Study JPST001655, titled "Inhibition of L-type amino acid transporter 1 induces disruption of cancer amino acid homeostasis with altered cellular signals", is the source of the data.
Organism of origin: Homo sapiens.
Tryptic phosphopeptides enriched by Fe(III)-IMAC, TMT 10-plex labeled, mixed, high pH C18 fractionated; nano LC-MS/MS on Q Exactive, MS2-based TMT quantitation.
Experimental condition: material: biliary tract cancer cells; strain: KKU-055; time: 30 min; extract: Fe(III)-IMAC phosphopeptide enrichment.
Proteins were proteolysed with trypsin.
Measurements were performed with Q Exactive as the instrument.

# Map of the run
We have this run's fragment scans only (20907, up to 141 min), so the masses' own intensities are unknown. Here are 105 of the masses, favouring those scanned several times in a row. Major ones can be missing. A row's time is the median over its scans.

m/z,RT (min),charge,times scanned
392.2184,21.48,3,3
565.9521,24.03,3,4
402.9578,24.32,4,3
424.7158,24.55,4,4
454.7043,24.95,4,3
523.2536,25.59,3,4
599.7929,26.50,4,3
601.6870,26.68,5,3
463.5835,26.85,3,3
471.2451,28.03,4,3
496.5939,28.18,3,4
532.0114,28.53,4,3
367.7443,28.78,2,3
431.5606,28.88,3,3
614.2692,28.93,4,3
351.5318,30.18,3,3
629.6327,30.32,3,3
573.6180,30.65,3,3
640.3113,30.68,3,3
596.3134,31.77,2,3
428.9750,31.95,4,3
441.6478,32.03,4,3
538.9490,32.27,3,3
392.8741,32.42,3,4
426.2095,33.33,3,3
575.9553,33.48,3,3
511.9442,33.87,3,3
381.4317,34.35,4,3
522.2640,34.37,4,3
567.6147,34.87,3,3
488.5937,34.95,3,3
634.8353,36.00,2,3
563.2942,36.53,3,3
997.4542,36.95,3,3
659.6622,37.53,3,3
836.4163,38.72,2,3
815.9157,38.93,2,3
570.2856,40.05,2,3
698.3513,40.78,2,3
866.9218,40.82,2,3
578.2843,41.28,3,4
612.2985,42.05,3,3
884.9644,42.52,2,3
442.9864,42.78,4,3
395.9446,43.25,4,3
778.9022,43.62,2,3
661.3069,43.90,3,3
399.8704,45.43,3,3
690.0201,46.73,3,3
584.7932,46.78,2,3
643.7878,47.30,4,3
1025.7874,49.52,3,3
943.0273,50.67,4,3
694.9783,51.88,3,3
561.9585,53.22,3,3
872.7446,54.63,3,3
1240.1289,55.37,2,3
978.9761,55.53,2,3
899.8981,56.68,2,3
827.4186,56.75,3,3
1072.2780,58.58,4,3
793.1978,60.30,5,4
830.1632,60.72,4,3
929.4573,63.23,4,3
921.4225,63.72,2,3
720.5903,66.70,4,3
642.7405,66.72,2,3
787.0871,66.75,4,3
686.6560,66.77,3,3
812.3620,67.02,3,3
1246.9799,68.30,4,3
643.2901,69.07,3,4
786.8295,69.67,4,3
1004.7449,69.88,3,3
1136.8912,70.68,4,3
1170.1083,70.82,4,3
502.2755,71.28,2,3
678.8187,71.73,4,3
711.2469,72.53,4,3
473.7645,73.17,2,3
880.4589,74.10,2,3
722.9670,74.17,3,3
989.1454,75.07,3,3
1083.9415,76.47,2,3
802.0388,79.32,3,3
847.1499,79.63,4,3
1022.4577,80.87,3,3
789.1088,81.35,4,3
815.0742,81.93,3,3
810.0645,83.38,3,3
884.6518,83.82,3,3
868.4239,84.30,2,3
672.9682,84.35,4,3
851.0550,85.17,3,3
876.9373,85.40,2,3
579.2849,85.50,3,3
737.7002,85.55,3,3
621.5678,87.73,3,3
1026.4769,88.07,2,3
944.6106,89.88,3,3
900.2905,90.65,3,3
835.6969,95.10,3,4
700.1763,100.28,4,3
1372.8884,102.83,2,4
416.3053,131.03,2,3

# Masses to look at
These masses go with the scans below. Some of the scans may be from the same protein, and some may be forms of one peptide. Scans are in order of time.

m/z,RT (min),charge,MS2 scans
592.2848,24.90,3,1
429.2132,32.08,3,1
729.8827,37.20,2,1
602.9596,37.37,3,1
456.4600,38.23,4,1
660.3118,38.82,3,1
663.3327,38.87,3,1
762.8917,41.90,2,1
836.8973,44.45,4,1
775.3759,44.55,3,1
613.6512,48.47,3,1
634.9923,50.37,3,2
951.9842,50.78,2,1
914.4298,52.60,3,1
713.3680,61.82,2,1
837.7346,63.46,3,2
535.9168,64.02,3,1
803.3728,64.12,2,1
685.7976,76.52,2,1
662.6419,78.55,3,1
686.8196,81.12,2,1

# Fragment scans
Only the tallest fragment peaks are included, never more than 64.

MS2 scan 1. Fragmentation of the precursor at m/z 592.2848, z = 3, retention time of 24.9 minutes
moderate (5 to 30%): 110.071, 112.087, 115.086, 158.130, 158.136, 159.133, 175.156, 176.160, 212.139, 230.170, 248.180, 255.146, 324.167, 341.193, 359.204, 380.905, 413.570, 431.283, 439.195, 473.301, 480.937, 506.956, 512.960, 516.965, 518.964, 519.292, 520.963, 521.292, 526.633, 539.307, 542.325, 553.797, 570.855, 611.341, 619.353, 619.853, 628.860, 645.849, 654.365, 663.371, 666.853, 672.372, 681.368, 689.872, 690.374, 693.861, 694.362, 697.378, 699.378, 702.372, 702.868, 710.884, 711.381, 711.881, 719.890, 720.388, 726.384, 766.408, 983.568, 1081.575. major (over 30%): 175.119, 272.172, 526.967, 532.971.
Candidates, best first:
- [+229.1629]-SRS[+79.9663]SHK[+229.1629]DS[+79.9663]PR (0.70)
- [+229.1629]-SRSS[+79.9663]HK[+229.1629]DS[+79.9663]PR (0.15)
- [+229.1629]-S[+79.9663]RSSHK[+229.1629]DS[+79.9663]PR (0.10)
Source protein: U2 snRNP-associated SURP motif-containing protein (U2SURP, O15042)
Explained peaks, assuming the first: 110.071 imm H, 112.087 imm R-17, 175.119 y1, 230.170 tag ion, 255.146 y2-17, 272.172 y2, 341.193 y3-98, 473.301 b2, 519.292 y7-98^2+, 542.325 b3-98, 611.341 b6^2+, 619.853 b7-98^2+, 697.378 int(SHK[+229.1629]D), 766.408 b5-98

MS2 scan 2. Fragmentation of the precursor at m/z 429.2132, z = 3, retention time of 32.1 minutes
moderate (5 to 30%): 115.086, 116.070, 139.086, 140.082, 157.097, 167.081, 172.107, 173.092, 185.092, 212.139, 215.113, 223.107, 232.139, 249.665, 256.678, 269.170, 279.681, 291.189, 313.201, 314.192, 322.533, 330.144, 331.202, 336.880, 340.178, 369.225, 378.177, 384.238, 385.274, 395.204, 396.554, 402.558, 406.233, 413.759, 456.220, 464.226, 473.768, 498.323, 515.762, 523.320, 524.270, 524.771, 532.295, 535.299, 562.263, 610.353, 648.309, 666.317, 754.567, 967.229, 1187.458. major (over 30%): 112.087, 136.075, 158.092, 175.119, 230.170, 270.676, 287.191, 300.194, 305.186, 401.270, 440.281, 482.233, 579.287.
Candidates, best first:
- [+229.1629]-GPRS[+79.9663]PSYGR (0.99)
Source protein: Serine/arginine-rich splicing factor 1 (SRSF1, Q07955)
Explained peaks: 112.087 imm R-17, 136.075 imm Y, 157.097 int(PS-28), 158.092 y1-17, 167.081 int(PS-18), 175.119 y1, 185.092 int(PS), 215.113 y2-17, 230.170 tag ion, 232.139 y2, 270.676 b3^2+, 287.191 b1, 305.186 b4-98^2+, 378.177 y3-17, 395.204 y3, 396.554 precursor-98^3+, 464.226 y4-18, 482.233 y4, 523.320 b3-17, 562.263 y5-17, 579.287 y5, 648.309 y6-98

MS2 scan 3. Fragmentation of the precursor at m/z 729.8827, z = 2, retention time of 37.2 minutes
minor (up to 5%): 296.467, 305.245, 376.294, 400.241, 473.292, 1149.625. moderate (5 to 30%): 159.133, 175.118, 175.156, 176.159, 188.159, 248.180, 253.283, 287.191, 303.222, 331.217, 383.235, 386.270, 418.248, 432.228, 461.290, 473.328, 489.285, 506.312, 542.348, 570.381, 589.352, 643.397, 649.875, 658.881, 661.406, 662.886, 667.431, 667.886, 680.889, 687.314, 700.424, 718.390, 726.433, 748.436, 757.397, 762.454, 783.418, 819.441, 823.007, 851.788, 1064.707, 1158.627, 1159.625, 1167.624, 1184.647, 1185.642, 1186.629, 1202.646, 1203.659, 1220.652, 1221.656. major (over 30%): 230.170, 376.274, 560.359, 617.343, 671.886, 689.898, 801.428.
Candidates, best first:
- [+229.1629]-TSAQTT[+79.9663]PSK[+229.1629] (0.95)
Source protein: Centrosomal protein 43 (CEP43, O95684)
Explained peaks: 230.170 tag ion, 303.222 a1, 331.217 b1, 376.274 y1, 400.241 b2-18, 418.248 b2, 461.290 a3, 489.285 b3, 542.348 y3-18, 560.359 y3, 589.352 a4, 617.343 b4, 643.397 y4-98, 680.889 precursor-98^2+, 718.390 b5, 801.428 b6-98

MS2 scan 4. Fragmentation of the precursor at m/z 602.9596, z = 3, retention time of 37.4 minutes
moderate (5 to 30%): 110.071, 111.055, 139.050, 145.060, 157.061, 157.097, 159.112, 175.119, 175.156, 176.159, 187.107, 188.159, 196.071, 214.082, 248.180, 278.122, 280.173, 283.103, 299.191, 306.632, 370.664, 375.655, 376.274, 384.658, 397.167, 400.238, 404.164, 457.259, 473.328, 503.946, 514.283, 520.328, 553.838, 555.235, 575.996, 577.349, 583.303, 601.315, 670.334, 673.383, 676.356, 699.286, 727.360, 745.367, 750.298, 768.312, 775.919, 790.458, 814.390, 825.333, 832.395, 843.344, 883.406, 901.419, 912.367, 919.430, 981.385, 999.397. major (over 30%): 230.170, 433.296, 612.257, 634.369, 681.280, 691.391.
Candidates, best first:
- [+229.1629]-S[+79.9663]TGGSSGSSVGGGSGK[+229.1629] (0.95)
Source protein: ELKS/Rab6-interacting/CAST family member 1 (ERC1, Q8IUD2)
Explained peaks: 145.060 int(GS), 157.097 int(VG), 159.112 int(SV-28), 187.107 int(SV), 230.170 tag ion, 280.173 y4-18^2+, 376.274 y1, 397.167 b1, 400.238 b2-98, 433.296 y2, 457.259 b3-98, 514.283 b4-98, 520.328 y3, 555.235 b3, 577.349 y4, 601.315 b5-98, 612.257 b4, 634.369 y5, 673.383 y6-18, 681.280 b5-18, 691.391 y6, 699.286 b5, 745.367 b7-98, 768.312 b6-18, 790.458 y7, 825.333 b7-18, 832.395 b8-98, 843.344 b7, 912.367 b8-18, 919.430 b9-98, 999.397 b9-18

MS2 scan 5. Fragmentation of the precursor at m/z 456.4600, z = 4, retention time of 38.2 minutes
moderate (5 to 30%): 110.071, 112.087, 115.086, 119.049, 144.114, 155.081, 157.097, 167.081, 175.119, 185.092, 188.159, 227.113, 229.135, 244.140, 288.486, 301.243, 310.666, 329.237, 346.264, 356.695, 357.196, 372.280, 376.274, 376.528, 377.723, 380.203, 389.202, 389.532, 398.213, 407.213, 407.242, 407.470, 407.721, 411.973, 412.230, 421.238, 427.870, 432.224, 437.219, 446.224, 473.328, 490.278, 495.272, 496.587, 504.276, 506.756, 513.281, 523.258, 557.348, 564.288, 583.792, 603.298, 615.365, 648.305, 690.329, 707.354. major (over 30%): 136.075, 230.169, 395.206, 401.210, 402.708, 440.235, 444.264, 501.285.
Candidates, best first:
- [+229.1629]-VDGPRS[+79.9663]PSYGRS[+79.9663]R (0.95)
Source protein: Serine/arginine-rich splicing factor 1 (SRSF1, Q07955)
Explained peaks: 112.087 imm R-17, 136.075 imm Y, 175.119 y1, 229.135 y4-98^2+, 230.169 tag ion, 244.140 y2-98, 301.243 a1, 310.666 y5-98^2+, 329.237 b1, 377.723 b5^2+, 402.708 y7-98^2+, 412.230 b6-98^2+, 444.264 b2, 501.285 b3, 504.276 b8-98^2+, 707.354 y6-98

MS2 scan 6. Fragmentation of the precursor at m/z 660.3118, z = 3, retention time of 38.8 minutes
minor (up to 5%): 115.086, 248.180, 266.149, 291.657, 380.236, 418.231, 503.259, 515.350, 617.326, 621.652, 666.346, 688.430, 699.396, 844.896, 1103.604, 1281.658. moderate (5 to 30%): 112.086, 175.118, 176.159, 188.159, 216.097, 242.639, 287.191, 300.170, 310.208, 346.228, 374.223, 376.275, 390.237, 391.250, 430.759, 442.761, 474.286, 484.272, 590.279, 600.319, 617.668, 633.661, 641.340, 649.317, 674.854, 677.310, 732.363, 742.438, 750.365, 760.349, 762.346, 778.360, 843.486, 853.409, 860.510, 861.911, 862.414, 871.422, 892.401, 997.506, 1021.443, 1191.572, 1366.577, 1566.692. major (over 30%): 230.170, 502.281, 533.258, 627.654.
Candidates, best first:
- [+229.1629]-GMDGSTNETAS[+79.9663]SRK[+229.1629] (0.85)
- [+229.1629]-GMDGSTNETASS[+79.9663]RK[+229.1629] (0.15)
Source protein: RRP15-like protein (RRP15, Q9Y3B9)
Explained peaks, assuming the first: 112.086 imm R-17, 230.170 tag ion, 287.191 b1, 310.208 y3^2+, 376.275 y1, 380.236 y5-98^2+, 390.237 a2, 418.231 b2, 430.759 y6-98^2+, 515.350 y2-17, 533.258 b3, 590.279 b4, 627.654 precursor-98^3+, 649.317 a5, 674.854 y11-98^2+, 677.310 b5, 688.430 y4-98, 732.363 y12-98^2+, 750.365 a6, 760.349 b6-18, 778.360 b6, 860.510 y6-98, 892.401 b7, 1021.443 b8, 1103.604 y8-98

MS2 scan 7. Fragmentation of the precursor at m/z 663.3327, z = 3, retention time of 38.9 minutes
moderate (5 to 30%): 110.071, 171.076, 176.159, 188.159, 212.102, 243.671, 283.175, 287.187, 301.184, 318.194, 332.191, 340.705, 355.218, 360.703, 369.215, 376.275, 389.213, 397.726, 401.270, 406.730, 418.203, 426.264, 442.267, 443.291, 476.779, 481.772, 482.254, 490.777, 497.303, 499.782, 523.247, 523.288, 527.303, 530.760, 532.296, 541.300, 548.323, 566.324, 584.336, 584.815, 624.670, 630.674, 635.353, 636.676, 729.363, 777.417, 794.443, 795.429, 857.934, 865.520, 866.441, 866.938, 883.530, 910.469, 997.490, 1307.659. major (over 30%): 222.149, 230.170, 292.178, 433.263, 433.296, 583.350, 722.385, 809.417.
Candidates, best first:
- [+229.1629]-GRAS[+79.9663]PGGVSTSSSDGK[+229.1629] (0.99)
Source protein: Atrophin-1 (ATN1, P54259)
Explained peaks: 212.102 int(PGG), 222.149 b2^2+, 230.170 tag ion, 287.187 b1, 292.178 b4-98^2+, 340.705 b5-98^2+, 369.215 b6-98^2+, 376.275 y1, 397.726 b7-98^2+, 418.203 b6^2+, 426.264 b2-17, 433.296 y2, 443.291 b2, 490.777 b9-98^2+, 497.303 b3-17, 530.760 b9-18^2+, 541.300 b10-98^2+, 548.323 y3, 583.350 b4-98, 584.815 b11-98^2+, 630.674 precursor-98^3+, 635.353 y4, 722.385 y5, 729.363 b14-98^2+, 794.443 b7-98, 809.417 y6, 910.469 y7, 997.490 y8, 1307.659 y12

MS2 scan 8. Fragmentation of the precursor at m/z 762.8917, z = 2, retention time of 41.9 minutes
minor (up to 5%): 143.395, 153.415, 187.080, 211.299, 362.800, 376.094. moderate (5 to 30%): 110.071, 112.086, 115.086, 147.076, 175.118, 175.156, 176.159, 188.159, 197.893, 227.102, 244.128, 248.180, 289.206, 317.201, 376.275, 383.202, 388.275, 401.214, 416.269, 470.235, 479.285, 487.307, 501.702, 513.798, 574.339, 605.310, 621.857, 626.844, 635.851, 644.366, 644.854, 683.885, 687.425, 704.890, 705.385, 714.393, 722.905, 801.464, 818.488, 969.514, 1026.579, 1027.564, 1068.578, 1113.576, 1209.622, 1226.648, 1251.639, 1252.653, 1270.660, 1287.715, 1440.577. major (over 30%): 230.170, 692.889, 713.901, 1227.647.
Candidates, best first:
- [+229.1629]-SVASLNRS[+79.9663]PER (0.99)
Source protein: Tyrosine-protein phosphatase non-receptor type 13 (PTPN13, Q12923)
Explained peaks: 112.086 imm R-17, 175.118 y1, 230.170 tag ion, 289.206 a1, 317.201 b1, 383.202 y3-18, 388.275 a2, 401.214 y3, 416.269 b2, 470.235 y4-98, 479.285 b7^2+, 487.307 b3, 513.798 b8-98^2+, 574.339 b4, 626.844 b10-98^2+, 687.425 b5, 713.901 precursor-98^2+, 801.464 b6, 1026.579 b8-98

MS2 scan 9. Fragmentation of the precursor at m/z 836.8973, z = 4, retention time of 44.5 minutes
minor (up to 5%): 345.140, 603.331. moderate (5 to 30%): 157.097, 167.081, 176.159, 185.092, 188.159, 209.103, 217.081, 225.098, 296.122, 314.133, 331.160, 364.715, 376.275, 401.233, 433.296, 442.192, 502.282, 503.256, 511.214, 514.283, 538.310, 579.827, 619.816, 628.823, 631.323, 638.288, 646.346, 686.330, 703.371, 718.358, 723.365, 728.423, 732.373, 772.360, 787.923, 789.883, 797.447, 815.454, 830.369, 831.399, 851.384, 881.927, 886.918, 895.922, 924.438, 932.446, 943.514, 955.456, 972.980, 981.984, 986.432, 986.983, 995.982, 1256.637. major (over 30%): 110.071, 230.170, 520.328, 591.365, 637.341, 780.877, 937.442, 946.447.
Candidates, best first:
- [+229.1629]-GNTESK[+229.1629]T[+79.9663]DGDDTETVPSEQSHASGK[+229.1629] (0.95)
Source protein: Ribosome quality control complex subunit TCF25 (TCF25, Q9BQ70)
Explained peaks: 110.071 imm H, 157.097 int(PS-28), 167.081 int(PS-18), 185.092 int(PS), 209.103 int(HA), 217.081 int(ES), 225.098 int(SH), 230.170 tag ion, 296.122 int(PSE-18), 314.133 int(PSE), 345.140 int(NTE), 364.715 y5^2+, 376.275 y1, 401.233 b2, 433.296 y2, 442.192 int(PSEQ), 502.282 b3, 520.328 y3, 538.310 b6^2+, 579.827 b7-98^2+, 591.365 y4, 603.331 a4, 619.816 b7-18^2+, 628.823 b7^2+, 631.323 b4, 637.341 b8-98^2+, 686.330 b8^2+, 718.358 b5, 723.365 b10-98^2+, 728.423 y5, 772.360 b10^2+, 780.877 b11-98^2+, 797.447 y6-18, 815.454 y6, 831.399 b12-98^2+, 895.922 b13-98^2+, 943.514 y7, 946.447 b14-98^2+, 986.432 b14-18^2+, 995.982 b15-98^2+, 1256.637 b7

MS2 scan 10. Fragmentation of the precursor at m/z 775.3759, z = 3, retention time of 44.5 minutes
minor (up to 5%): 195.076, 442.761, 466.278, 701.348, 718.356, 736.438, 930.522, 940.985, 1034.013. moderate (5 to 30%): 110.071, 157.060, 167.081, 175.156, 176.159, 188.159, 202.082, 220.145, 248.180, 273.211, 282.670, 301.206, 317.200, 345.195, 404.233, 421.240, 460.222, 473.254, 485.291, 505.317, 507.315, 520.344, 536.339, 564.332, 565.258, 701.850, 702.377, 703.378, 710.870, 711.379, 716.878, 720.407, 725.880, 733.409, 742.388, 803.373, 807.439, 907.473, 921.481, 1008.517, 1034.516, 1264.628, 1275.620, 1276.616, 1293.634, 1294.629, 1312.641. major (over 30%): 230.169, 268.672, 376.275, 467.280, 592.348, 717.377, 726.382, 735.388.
Candidates, best first:
- [+229.1629]-APS[+79.9663]PPPTASNSSNSQSEK[+229.1629] (0.98)
Source protein: Mesoderm induction early response protein 1 (MIER1, Q8N108)
Explained peaks: 230.169 tag ion, 273.211 a1, 301.206 b1, 376.275 y1, 467.280 b3-98, 505.317 y2, 564.332 b4-98, 565.258 b3, 592.348 y3, 703.378 y4-17, 720.407 y4, 807.439 y5, 921.481 y6, 930.522 b8-98, 1008.517 y7

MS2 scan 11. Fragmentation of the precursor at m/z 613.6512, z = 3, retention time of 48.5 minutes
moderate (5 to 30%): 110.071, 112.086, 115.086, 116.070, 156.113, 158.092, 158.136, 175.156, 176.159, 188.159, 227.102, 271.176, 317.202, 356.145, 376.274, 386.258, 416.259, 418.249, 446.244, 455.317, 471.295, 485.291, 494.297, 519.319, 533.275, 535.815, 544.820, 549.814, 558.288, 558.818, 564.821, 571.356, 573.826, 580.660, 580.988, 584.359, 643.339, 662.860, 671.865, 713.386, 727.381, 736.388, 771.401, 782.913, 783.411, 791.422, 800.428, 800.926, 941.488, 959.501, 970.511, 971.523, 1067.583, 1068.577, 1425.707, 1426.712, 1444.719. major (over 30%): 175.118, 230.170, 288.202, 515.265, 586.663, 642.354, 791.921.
Candidates, best first: unidentified

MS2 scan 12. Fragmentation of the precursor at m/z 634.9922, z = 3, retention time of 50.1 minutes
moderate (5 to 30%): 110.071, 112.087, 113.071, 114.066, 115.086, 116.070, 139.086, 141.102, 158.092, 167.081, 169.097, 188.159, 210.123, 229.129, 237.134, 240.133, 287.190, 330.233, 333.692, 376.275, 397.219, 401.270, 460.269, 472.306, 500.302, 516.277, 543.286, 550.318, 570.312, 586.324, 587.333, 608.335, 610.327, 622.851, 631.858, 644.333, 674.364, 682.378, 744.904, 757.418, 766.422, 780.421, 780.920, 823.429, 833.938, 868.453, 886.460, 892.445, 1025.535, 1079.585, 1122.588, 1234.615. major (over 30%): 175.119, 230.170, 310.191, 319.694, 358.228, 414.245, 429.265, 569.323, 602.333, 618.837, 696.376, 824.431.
Candidates, best first:
- [+229.1629]-GAAAS[+79.9663]PPRELTEPAAR (0.99)
Source protein: Protein downstream neighbor of Son (DONSON, Q9NYP3)
Explained peaks: 112.087 imm R-17, 141.102 int(PA-28), 158.092 y1-17, 169.097 int(PA), 175.119 y1, 229.129 y2-17, 230.170 tag ion, 240.133 int(PAA), 287.190 b1, 330.233 a2, 358.228 b2, 397.219 y4-17, 401.270 a3, 414.245 y4, 429.265 b3, 460.269 b8-98^2+, 472.306 a4, 500.302 b4, 543.286 y5, 569.323 b5-98, 570.312 y10^2+, 602.333 precursor-98^3+, 610.327 y11-17^2+, 618.837 y11^2+, 631.858 b11-98^2+, 644.333 y6, 696.376 b12-98^2+, 744.904 b13-98^2+, 757.418 y7, 780.421 b14-98^2+, 780.920 b14-98^2+ M+1, 868.453 y8-18, 886.460 y8, 1025.535 y9-17, 1122.588 y10-17

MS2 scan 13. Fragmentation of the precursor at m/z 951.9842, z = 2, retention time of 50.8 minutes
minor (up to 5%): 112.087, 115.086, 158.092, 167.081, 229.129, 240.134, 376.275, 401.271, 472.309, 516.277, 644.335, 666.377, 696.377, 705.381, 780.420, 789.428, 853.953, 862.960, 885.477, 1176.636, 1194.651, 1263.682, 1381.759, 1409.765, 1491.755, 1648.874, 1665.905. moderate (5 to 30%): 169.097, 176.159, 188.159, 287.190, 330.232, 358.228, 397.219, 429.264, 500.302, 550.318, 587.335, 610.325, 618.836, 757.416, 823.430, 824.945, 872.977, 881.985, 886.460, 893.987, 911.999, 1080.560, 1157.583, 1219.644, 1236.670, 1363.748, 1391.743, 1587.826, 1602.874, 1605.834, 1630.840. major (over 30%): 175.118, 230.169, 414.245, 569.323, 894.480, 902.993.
The same neutral mass as scan 12, in a different charge state. The peaks in common include scan 12's b3, b4, y1, y4, y6, y7, y8 and y11^2+.
Candidates, best first:
- [+229.1629]-GAAAS[+79.9663]PPRELTEPAAR (0.99)
Source protein: Protein downstream neighbor of Son (DONSON, Q9NYP3)
Explained peaks: 112.087 imm R-17, 158.092 y1-17, 169.097 int(PA), 175.118 y1, 229.129 y2-17, 230.169 tag ion, 240.134 int(PAA), 287.190 b1, 330.232 a2, 358.228 b2, 397.219 y4-17, 401.271 a3, 414.245 y4, 429.264 b3, 472.309 a4, 500.302 b4, 569.323 b5-98, 610.325 y11-17^2+, 618.836 y11^2+, 644.335 y6, 666.377 b6-98, 696.377 b12-98^2+, 757.416 y7, 780.420 b14-98^2+, 886.460 y8, 902.993 precursor-98^2+, 1219.644 y11-17, 1236.670 y11, 1391.743 b12-98

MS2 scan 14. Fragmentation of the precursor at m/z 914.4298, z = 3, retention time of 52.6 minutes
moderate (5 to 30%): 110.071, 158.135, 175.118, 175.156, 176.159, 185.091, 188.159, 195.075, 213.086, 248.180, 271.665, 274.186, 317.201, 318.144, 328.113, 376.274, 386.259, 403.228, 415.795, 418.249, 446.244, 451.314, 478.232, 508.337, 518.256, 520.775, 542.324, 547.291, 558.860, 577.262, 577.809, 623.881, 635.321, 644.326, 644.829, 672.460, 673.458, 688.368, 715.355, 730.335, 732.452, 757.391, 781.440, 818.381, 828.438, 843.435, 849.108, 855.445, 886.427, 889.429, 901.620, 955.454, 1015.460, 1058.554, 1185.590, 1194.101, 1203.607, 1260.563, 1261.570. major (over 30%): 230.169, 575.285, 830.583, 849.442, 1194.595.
Candidates, best first:
- [+229.1629]-SEEIS[+79.9663]ES[+79.9663]ESEETNAPK[+229.1629]K[+229.1629] (0.40)
- [+229.1629]-SEEIS[+79.9663]ESES[+79.9663]EETNAPK[+229.1629]K[+229.1629] (0.35)
- [+229.1629]-SEEISES[+79.9663]ES[+79.9663]EETNAPK[+229.1629]K[+229.1629] (0.15)
Source protein: Atrophin-1 (ATN1, P54259)
Explained peaks, assuming the first: 230.169 tag ion, 317.201 b1, 376.274 y1, 415.795 y3^2+, 418.249 a2, 446.244 b2, 451.314 y4^2+, 508.337 y5^2+, 547.291 a3, 558.860 y6^2+, 575.285 b3, 688.368 b4, 757.391 b5-98, 830.583 y3, 886.427 b6-98, 901.620 y4

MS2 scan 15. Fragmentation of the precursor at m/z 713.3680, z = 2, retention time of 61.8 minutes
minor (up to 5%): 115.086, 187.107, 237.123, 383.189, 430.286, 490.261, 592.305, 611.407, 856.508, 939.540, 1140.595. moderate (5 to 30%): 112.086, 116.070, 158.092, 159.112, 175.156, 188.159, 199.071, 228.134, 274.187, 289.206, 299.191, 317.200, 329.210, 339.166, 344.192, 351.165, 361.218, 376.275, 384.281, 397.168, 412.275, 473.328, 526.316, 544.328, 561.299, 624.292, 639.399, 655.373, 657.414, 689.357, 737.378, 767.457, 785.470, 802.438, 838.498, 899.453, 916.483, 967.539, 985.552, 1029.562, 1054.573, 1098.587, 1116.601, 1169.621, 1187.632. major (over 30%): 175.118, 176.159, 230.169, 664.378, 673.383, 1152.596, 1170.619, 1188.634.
Candidates, best first:
- [+229.1629]-S[+79.9663]LNLQAESVR (0.99)
Source protein: Tyrosine-protein phosphatase non-receptor type 13 (PTPN13, Q12923)
Explained peaks: 112.086 imm R-17, 158.092 y1-17, 175.118 y1, 230.169 tag ion, 274.187 y2, 344.192 y3-17, 361.218 y3, 397.168 b1, 412.275 b2-98, 490.261 y4, 526.316 b3-98, 561.299 y5, 624.292 b3, 639.399 b4-98, 664.378 precursor-98^2+, 689.357 y6, 737.378 b4, 767.457 b5-98, 802.438 y7, 838.498 b6-98, 899.453 y8-17, 916.483 y8, 967.539 b7-98, 1029.562 y9, 1054.573 b8-98

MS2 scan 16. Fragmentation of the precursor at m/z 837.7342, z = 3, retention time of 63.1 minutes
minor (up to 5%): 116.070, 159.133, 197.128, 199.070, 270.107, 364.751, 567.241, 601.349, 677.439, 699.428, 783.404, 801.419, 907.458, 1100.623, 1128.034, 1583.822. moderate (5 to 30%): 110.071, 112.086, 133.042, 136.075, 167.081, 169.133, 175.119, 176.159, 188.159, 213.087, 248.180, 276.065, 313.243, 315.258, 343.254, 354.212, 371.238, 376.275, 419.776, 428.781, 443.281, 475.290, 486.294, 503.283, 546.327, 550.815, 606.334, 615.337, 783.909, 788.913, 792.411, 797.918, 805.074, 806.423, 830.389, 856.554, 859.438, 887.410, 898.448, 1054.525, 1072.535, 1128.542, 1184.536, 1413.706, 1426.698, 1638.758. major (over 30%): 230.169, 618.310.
Candidates, best first:
- [+229.1629]-LC[+57.0215]DPDGLS[+79.9663]DEEDQK[+229.1629]PVR (0.99)
Source protein: Protein cramped-like (CRAMP1, Q96RY5)
Explained peaks: 112.086 imm R-17, 133.042 imm C(cam), 169.133 int(PV-28), 175.119 y1, 197.128 int(PV), 213.087 int(DP), 230.169 tag ion, 270.107 int(PDG), 276.065 int(C[+57.0215]D), 315.258 a1, 343.254 b1, 354.212 y3-17, 364.751 y4^2+, 371.238 y3, 428.781 y5^2+, 475.290 a2, 486.294 y6^2+, 503.283 b2, 550.815 y7^2+, 601.349 int(DQK[+229.1629]), 606.334 y8-18^2+, 615.337 y8^2+, 618.310 b3, 792.411 y12-98^2+, 805.074 precursor-98^3+, 830.389 b5, 856.554 y5, 887.410 b6, 898.448 y14-98^2+, 1100.623 y7, 1184.536 b9-98, 1413.706 y10-98, 1583.822 y12-98

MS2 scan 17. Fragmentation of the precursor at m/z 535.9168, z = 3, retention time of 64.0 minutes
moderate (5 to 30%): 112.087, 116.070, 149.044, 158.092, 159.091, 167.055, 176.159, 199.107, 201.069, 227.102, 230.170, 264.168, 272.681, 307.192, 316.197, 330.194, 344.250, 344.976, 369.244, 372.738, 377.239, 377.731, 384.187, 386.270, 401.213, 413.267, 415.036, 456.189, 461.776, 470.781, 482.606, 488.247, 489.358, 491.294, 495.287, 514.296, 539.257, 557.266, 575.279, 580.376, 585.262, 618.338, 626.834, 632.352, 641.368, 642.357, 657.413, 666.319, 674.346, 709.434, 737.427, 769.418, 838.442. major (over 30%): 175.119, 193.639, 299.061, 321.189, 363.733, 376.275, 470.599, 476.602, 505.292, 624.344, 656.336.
Candidates, best first:
- [+229.1629]-RWS[+79.9663]IVS[+79.9663]SPER (0.50)
- [+229.1629]-RWS[+79.9663]IVSS[+79.9663]PER (0.50)
Source protein: Tyrosine-protein phosphatase non-receptor type 13 (PTPN13, Q12923)
Explained peaks, assuming the first: 112.087 imm R-17, 158.092 y1-17, 159.091 imm W, 175.119 y1, 193.639 b1^2+, 230.170 tag ion, 321.189 b3-98^2+, 377.731 b4-98^2+, 384.187 y3-17, 386.270 b1, 401.213 y3, 488.247 y4, 557.266 y5-98, 641.368 b3-98, 656.336 y6-98, 769.418 y7-98

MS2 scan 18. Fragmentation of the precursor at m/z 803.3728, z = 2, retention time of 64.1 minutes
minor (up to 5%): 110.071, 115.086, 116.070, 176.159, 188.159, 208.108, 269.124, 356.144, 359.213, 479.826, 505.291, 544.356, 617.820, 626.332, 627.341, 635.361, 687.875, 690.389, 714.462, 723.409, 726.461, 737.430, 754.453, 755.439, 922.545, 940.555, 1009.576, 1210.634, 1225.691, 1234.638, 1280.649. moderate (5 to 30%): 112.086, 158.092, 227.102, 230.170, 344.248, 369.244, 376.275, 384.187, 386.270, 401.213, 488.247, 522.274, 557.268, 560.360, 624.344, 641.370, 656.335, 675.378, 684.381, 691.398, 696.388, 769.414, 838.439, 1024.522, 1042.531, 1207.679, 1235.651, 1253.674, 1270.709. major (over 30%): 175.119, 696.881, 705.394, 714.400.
Candidates, best first:
- [+229.1629]-RWS[+79.9663]IVSS[+79.9663]PER (0.55)
- [+229.1629]-RWS[+79.9663]IVS[+79.9663]SPER (0.45)
Source protein: Tyrosine-protein phosphatase non-receptor type 13 (PTPN13, Q12923)
Explained peaks, assuming the first: 112.086 imm R-17, 158.092 y1-17, 175.119 y1, 230.170 tag ion, 384.187 y3-17, 386.270 b1, 401.213 y3, 544.356 a2, 557.268 y5-98, 641.370 b3-98, 656.335 y6-98, 754.453 b4-98, 769.414 y7-98, 940.555 b6-98

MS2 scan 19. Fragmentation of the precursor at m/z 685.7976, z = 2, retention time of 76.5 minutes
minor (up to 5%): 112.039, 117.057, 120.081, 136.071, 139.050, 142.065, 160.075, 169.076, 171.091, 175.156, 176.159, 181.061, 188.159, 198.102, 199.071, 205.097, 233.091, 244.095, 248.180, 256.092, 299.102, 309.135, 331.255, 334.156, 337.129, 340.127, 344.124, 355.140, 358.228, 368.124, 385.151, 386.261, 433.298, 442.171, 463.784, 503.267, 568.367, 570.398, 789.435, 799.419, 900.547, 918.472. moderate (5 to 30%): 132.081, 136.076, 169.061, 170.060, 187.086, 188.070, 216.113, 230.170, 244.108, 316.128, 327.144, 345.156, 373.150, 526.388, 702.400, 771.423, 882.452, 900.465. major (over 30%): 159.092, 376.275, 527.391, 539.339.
Candidates, best first:
- [+42.0106]-S[+79.9663]GWESYYK[+229.1629] (0.65)
- [+42.0106]-SGWES[+79.9663]YYK[+229.1629] (0.35)
Source protein: X-ray repair cross-complementing protein 6 (XRCC6, P12956)
Explained peaks, assuming the first: 136.076 imm Y, 159.092 imm W, 169.061 b2-98, 216.113 int(GW-28), 230.170 tag ion, 244.108 int(GW), 316.128 int(WE), 355.140 b3-98, 373.150 int(GWE), 376.275 y1, 539.339 y2, 702.400 y3, 771.423 y4-18, 789.435 y4, 900.465 y5-18, 918.472 y5

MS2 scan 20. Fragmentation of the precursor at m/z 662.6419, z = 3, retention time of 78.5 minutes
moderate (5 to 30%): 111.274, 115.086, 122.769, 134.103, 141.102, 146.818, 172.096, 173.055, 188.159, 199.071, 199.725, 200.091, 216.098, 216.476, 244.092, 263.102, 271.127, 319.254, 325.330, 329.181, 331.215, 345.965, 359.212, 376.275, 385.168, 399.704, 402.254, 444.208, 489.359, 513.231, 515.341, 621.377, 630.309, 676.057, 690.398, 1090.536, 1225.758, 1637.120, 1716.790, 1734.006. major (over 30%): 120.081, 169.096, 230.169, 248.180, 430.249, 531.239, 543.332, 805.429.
Candidates, best first:
- [+229.1629]-EALFDGGGGGPAVSDLS[+79.9663]Q (0.85)
Source protein: Protein cramped-like (CRAMP1, Q96RY5)
Explained peaks: 120.081 imm F, 141.102 int(PA-28), 169.096 int(PA), 173.055 int(DG), 216.098 y2-98, 230.169 tag ion, 263.102 int(FD), 329.181 y3-98, 331.215 a1, 359.212 b1, 402.254 a2, 430.249 b2, 444.208 y4-98, 515.341 a3, 531.239 y5-98, 543.332 b3, 630.309 y6-98, 690.398 b4, 805.429 b5, 1090.536 b10

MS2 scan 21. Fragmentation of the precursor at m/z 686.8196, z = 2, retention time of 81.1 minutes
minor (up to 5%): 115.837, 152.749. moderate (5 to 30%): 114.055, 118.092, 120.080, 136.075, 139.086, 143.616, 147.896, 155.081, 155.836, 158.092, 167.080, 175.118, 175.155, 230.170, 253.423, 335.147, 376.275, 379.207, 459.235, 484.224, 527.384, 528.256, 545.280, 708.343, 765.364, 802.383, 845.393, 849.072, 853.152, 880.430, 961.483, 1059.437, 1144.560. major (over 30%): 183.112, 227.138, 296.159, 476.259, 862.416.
Candidates, best first:
- [+42.0106]-ALSVPGYS[+79.9663]PGFR (0.99)
Source protein: Protein downstream neighbor of Son (DONSON, Q9NYP3)
Explained peaks: 114.055 b1, 120.080 imm F, 136.075 imm Y, 155.081 int(PG), 158.092 y1-17, 175.118 y1, 227.138 b2, 296.159 b3-18, 379.207 y3, 459.235 y4-17, 476.259 y4, 545.280 y5-98, 708.343 y6-98, 765.364 y7-98, 862.416 y8-98, 961.483 y9-98

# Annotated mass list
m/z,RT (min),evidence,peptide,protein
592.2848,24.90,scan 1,[+229.1629]-SRS[+79.9663]SHK[+229.1629]DS[+79.9663]PR (site uncertain),U2SURP
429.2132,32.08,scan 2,[+229.1629]-GPRS[+79.9663]PSYGR,SRSF1
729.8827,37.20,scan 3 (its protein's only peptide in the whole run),[+229.1629]-TSAQTT[+79.9663]PSK[+229.1629],CEP43 (rests on one peptide)
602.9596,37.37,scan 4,[+229.1629]-S[+79.9663]TGGSSGSSVGGGSGK[+229.1629],ERC1
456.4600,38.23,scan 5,[+229.1629]-VDGPRS[+79.9663]PSYGRS[+79.9663]R,SRSF1
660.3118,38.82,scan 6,[+229.1629]-GMDGSTNETAS[+79.9663]SRK[+229.1629] (site uncertain),RRP15
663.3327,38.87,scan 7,[+229.1629]-GRAS[+79.9663]PGGVSTSSSDGK[+229.1629],ATN1
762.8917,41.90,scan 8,[+229.1629]-SVASLNRS[+79.9663]PER,PTPN13
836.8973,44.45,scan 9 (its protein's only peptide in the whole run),[+229.1629]-GNTESK[+229.1629]T[+79.9663]DGDDTETVPSEQSHASGK[+229.1629],TCF25 (rests on one peptide)
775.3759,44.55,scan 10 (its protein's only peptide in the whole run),[+229.1629]-APS[+79.9663]PPPTASNSSNSQSEK[+229.1629],MIER1 (rests on one peptide)
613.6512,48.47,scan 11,not assigned,-
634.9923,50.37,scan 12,[+229.1629]-GAAAS[+79.9663]PPRELTEPAAR,DONSON
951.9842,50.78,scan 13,[+229.1629]-GAAAS[+79.9663]PPRELTEPAAR,DONSON
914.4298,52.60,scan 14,[+229.1629]-SEEIS[+79.9663]ES[+79.9663]ESEETNAPK[+229.1629]K[+229.1629] (site uncertain),ATN1
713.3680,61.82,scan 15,[+229.1629]-S[+79.9663]LNLQAESVR,PTPN13
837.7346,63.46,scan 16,[+229.1629]-LC[+57.0215]DPDGLS[+79.9663]DEEDQK[+229.1629]PVR,CRAMP1
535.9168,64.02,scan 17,[+229.1629]-RWS[+79.9663]IVS[+79.9663]SPER (site uncertain),PTPN13
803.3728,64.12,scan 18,[+229.1629]-RWS[+79.9663]IVSS[+79.9663]PER (site uncertain),PTPN13
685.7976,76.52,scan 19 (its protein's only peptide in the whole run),[+42.0106]-S[+79.9663]GWESYYK[+229.1629] (site uncertain),XRCC6 (rests on one peptide)
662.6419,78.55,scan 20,[+229.1629]-EALFDGGGGGPAVSDLS[+79.9663]Q,CRAMP1
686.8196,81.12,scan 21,[+42.0106]-ALSVPGYS[+79.9663]PGFR,DONSON

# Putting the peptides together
- Scans 2 and 5: 2 peptides of Serine/arginine-rich splicing factor 1 (SRSF1, Q07955). These scans cover residues 194-206 of its 248 residues.
- Scans 7 and 14: 2 peptides of Atrophin-1 (ATN1, P54259). These scans cover residues 31-46 and 73-89 of its 1190 residues.
- Scans 8, 15, 17 and 18: 3 peptides of Tyrosine-protein phosphatase non-receptor type 13 (PTPN13, Q12923). These scans cover residues 890-899, 1026-1036 and 1080-1089 of its 2485 residues.
- Scans 12, 13 and 21: 2 peptides of Protein downstream neighbor of Son (DONSON, Q9NYP3). These scans cover residues 2-13 and 30-45 of its 566 residues.
- Scans 16 and 20: 2 peptides of Protein cramped-like (CRAMP1, Q96RY5). These scans cover residues 300-316 and 1252-1269 of its 1269 residues.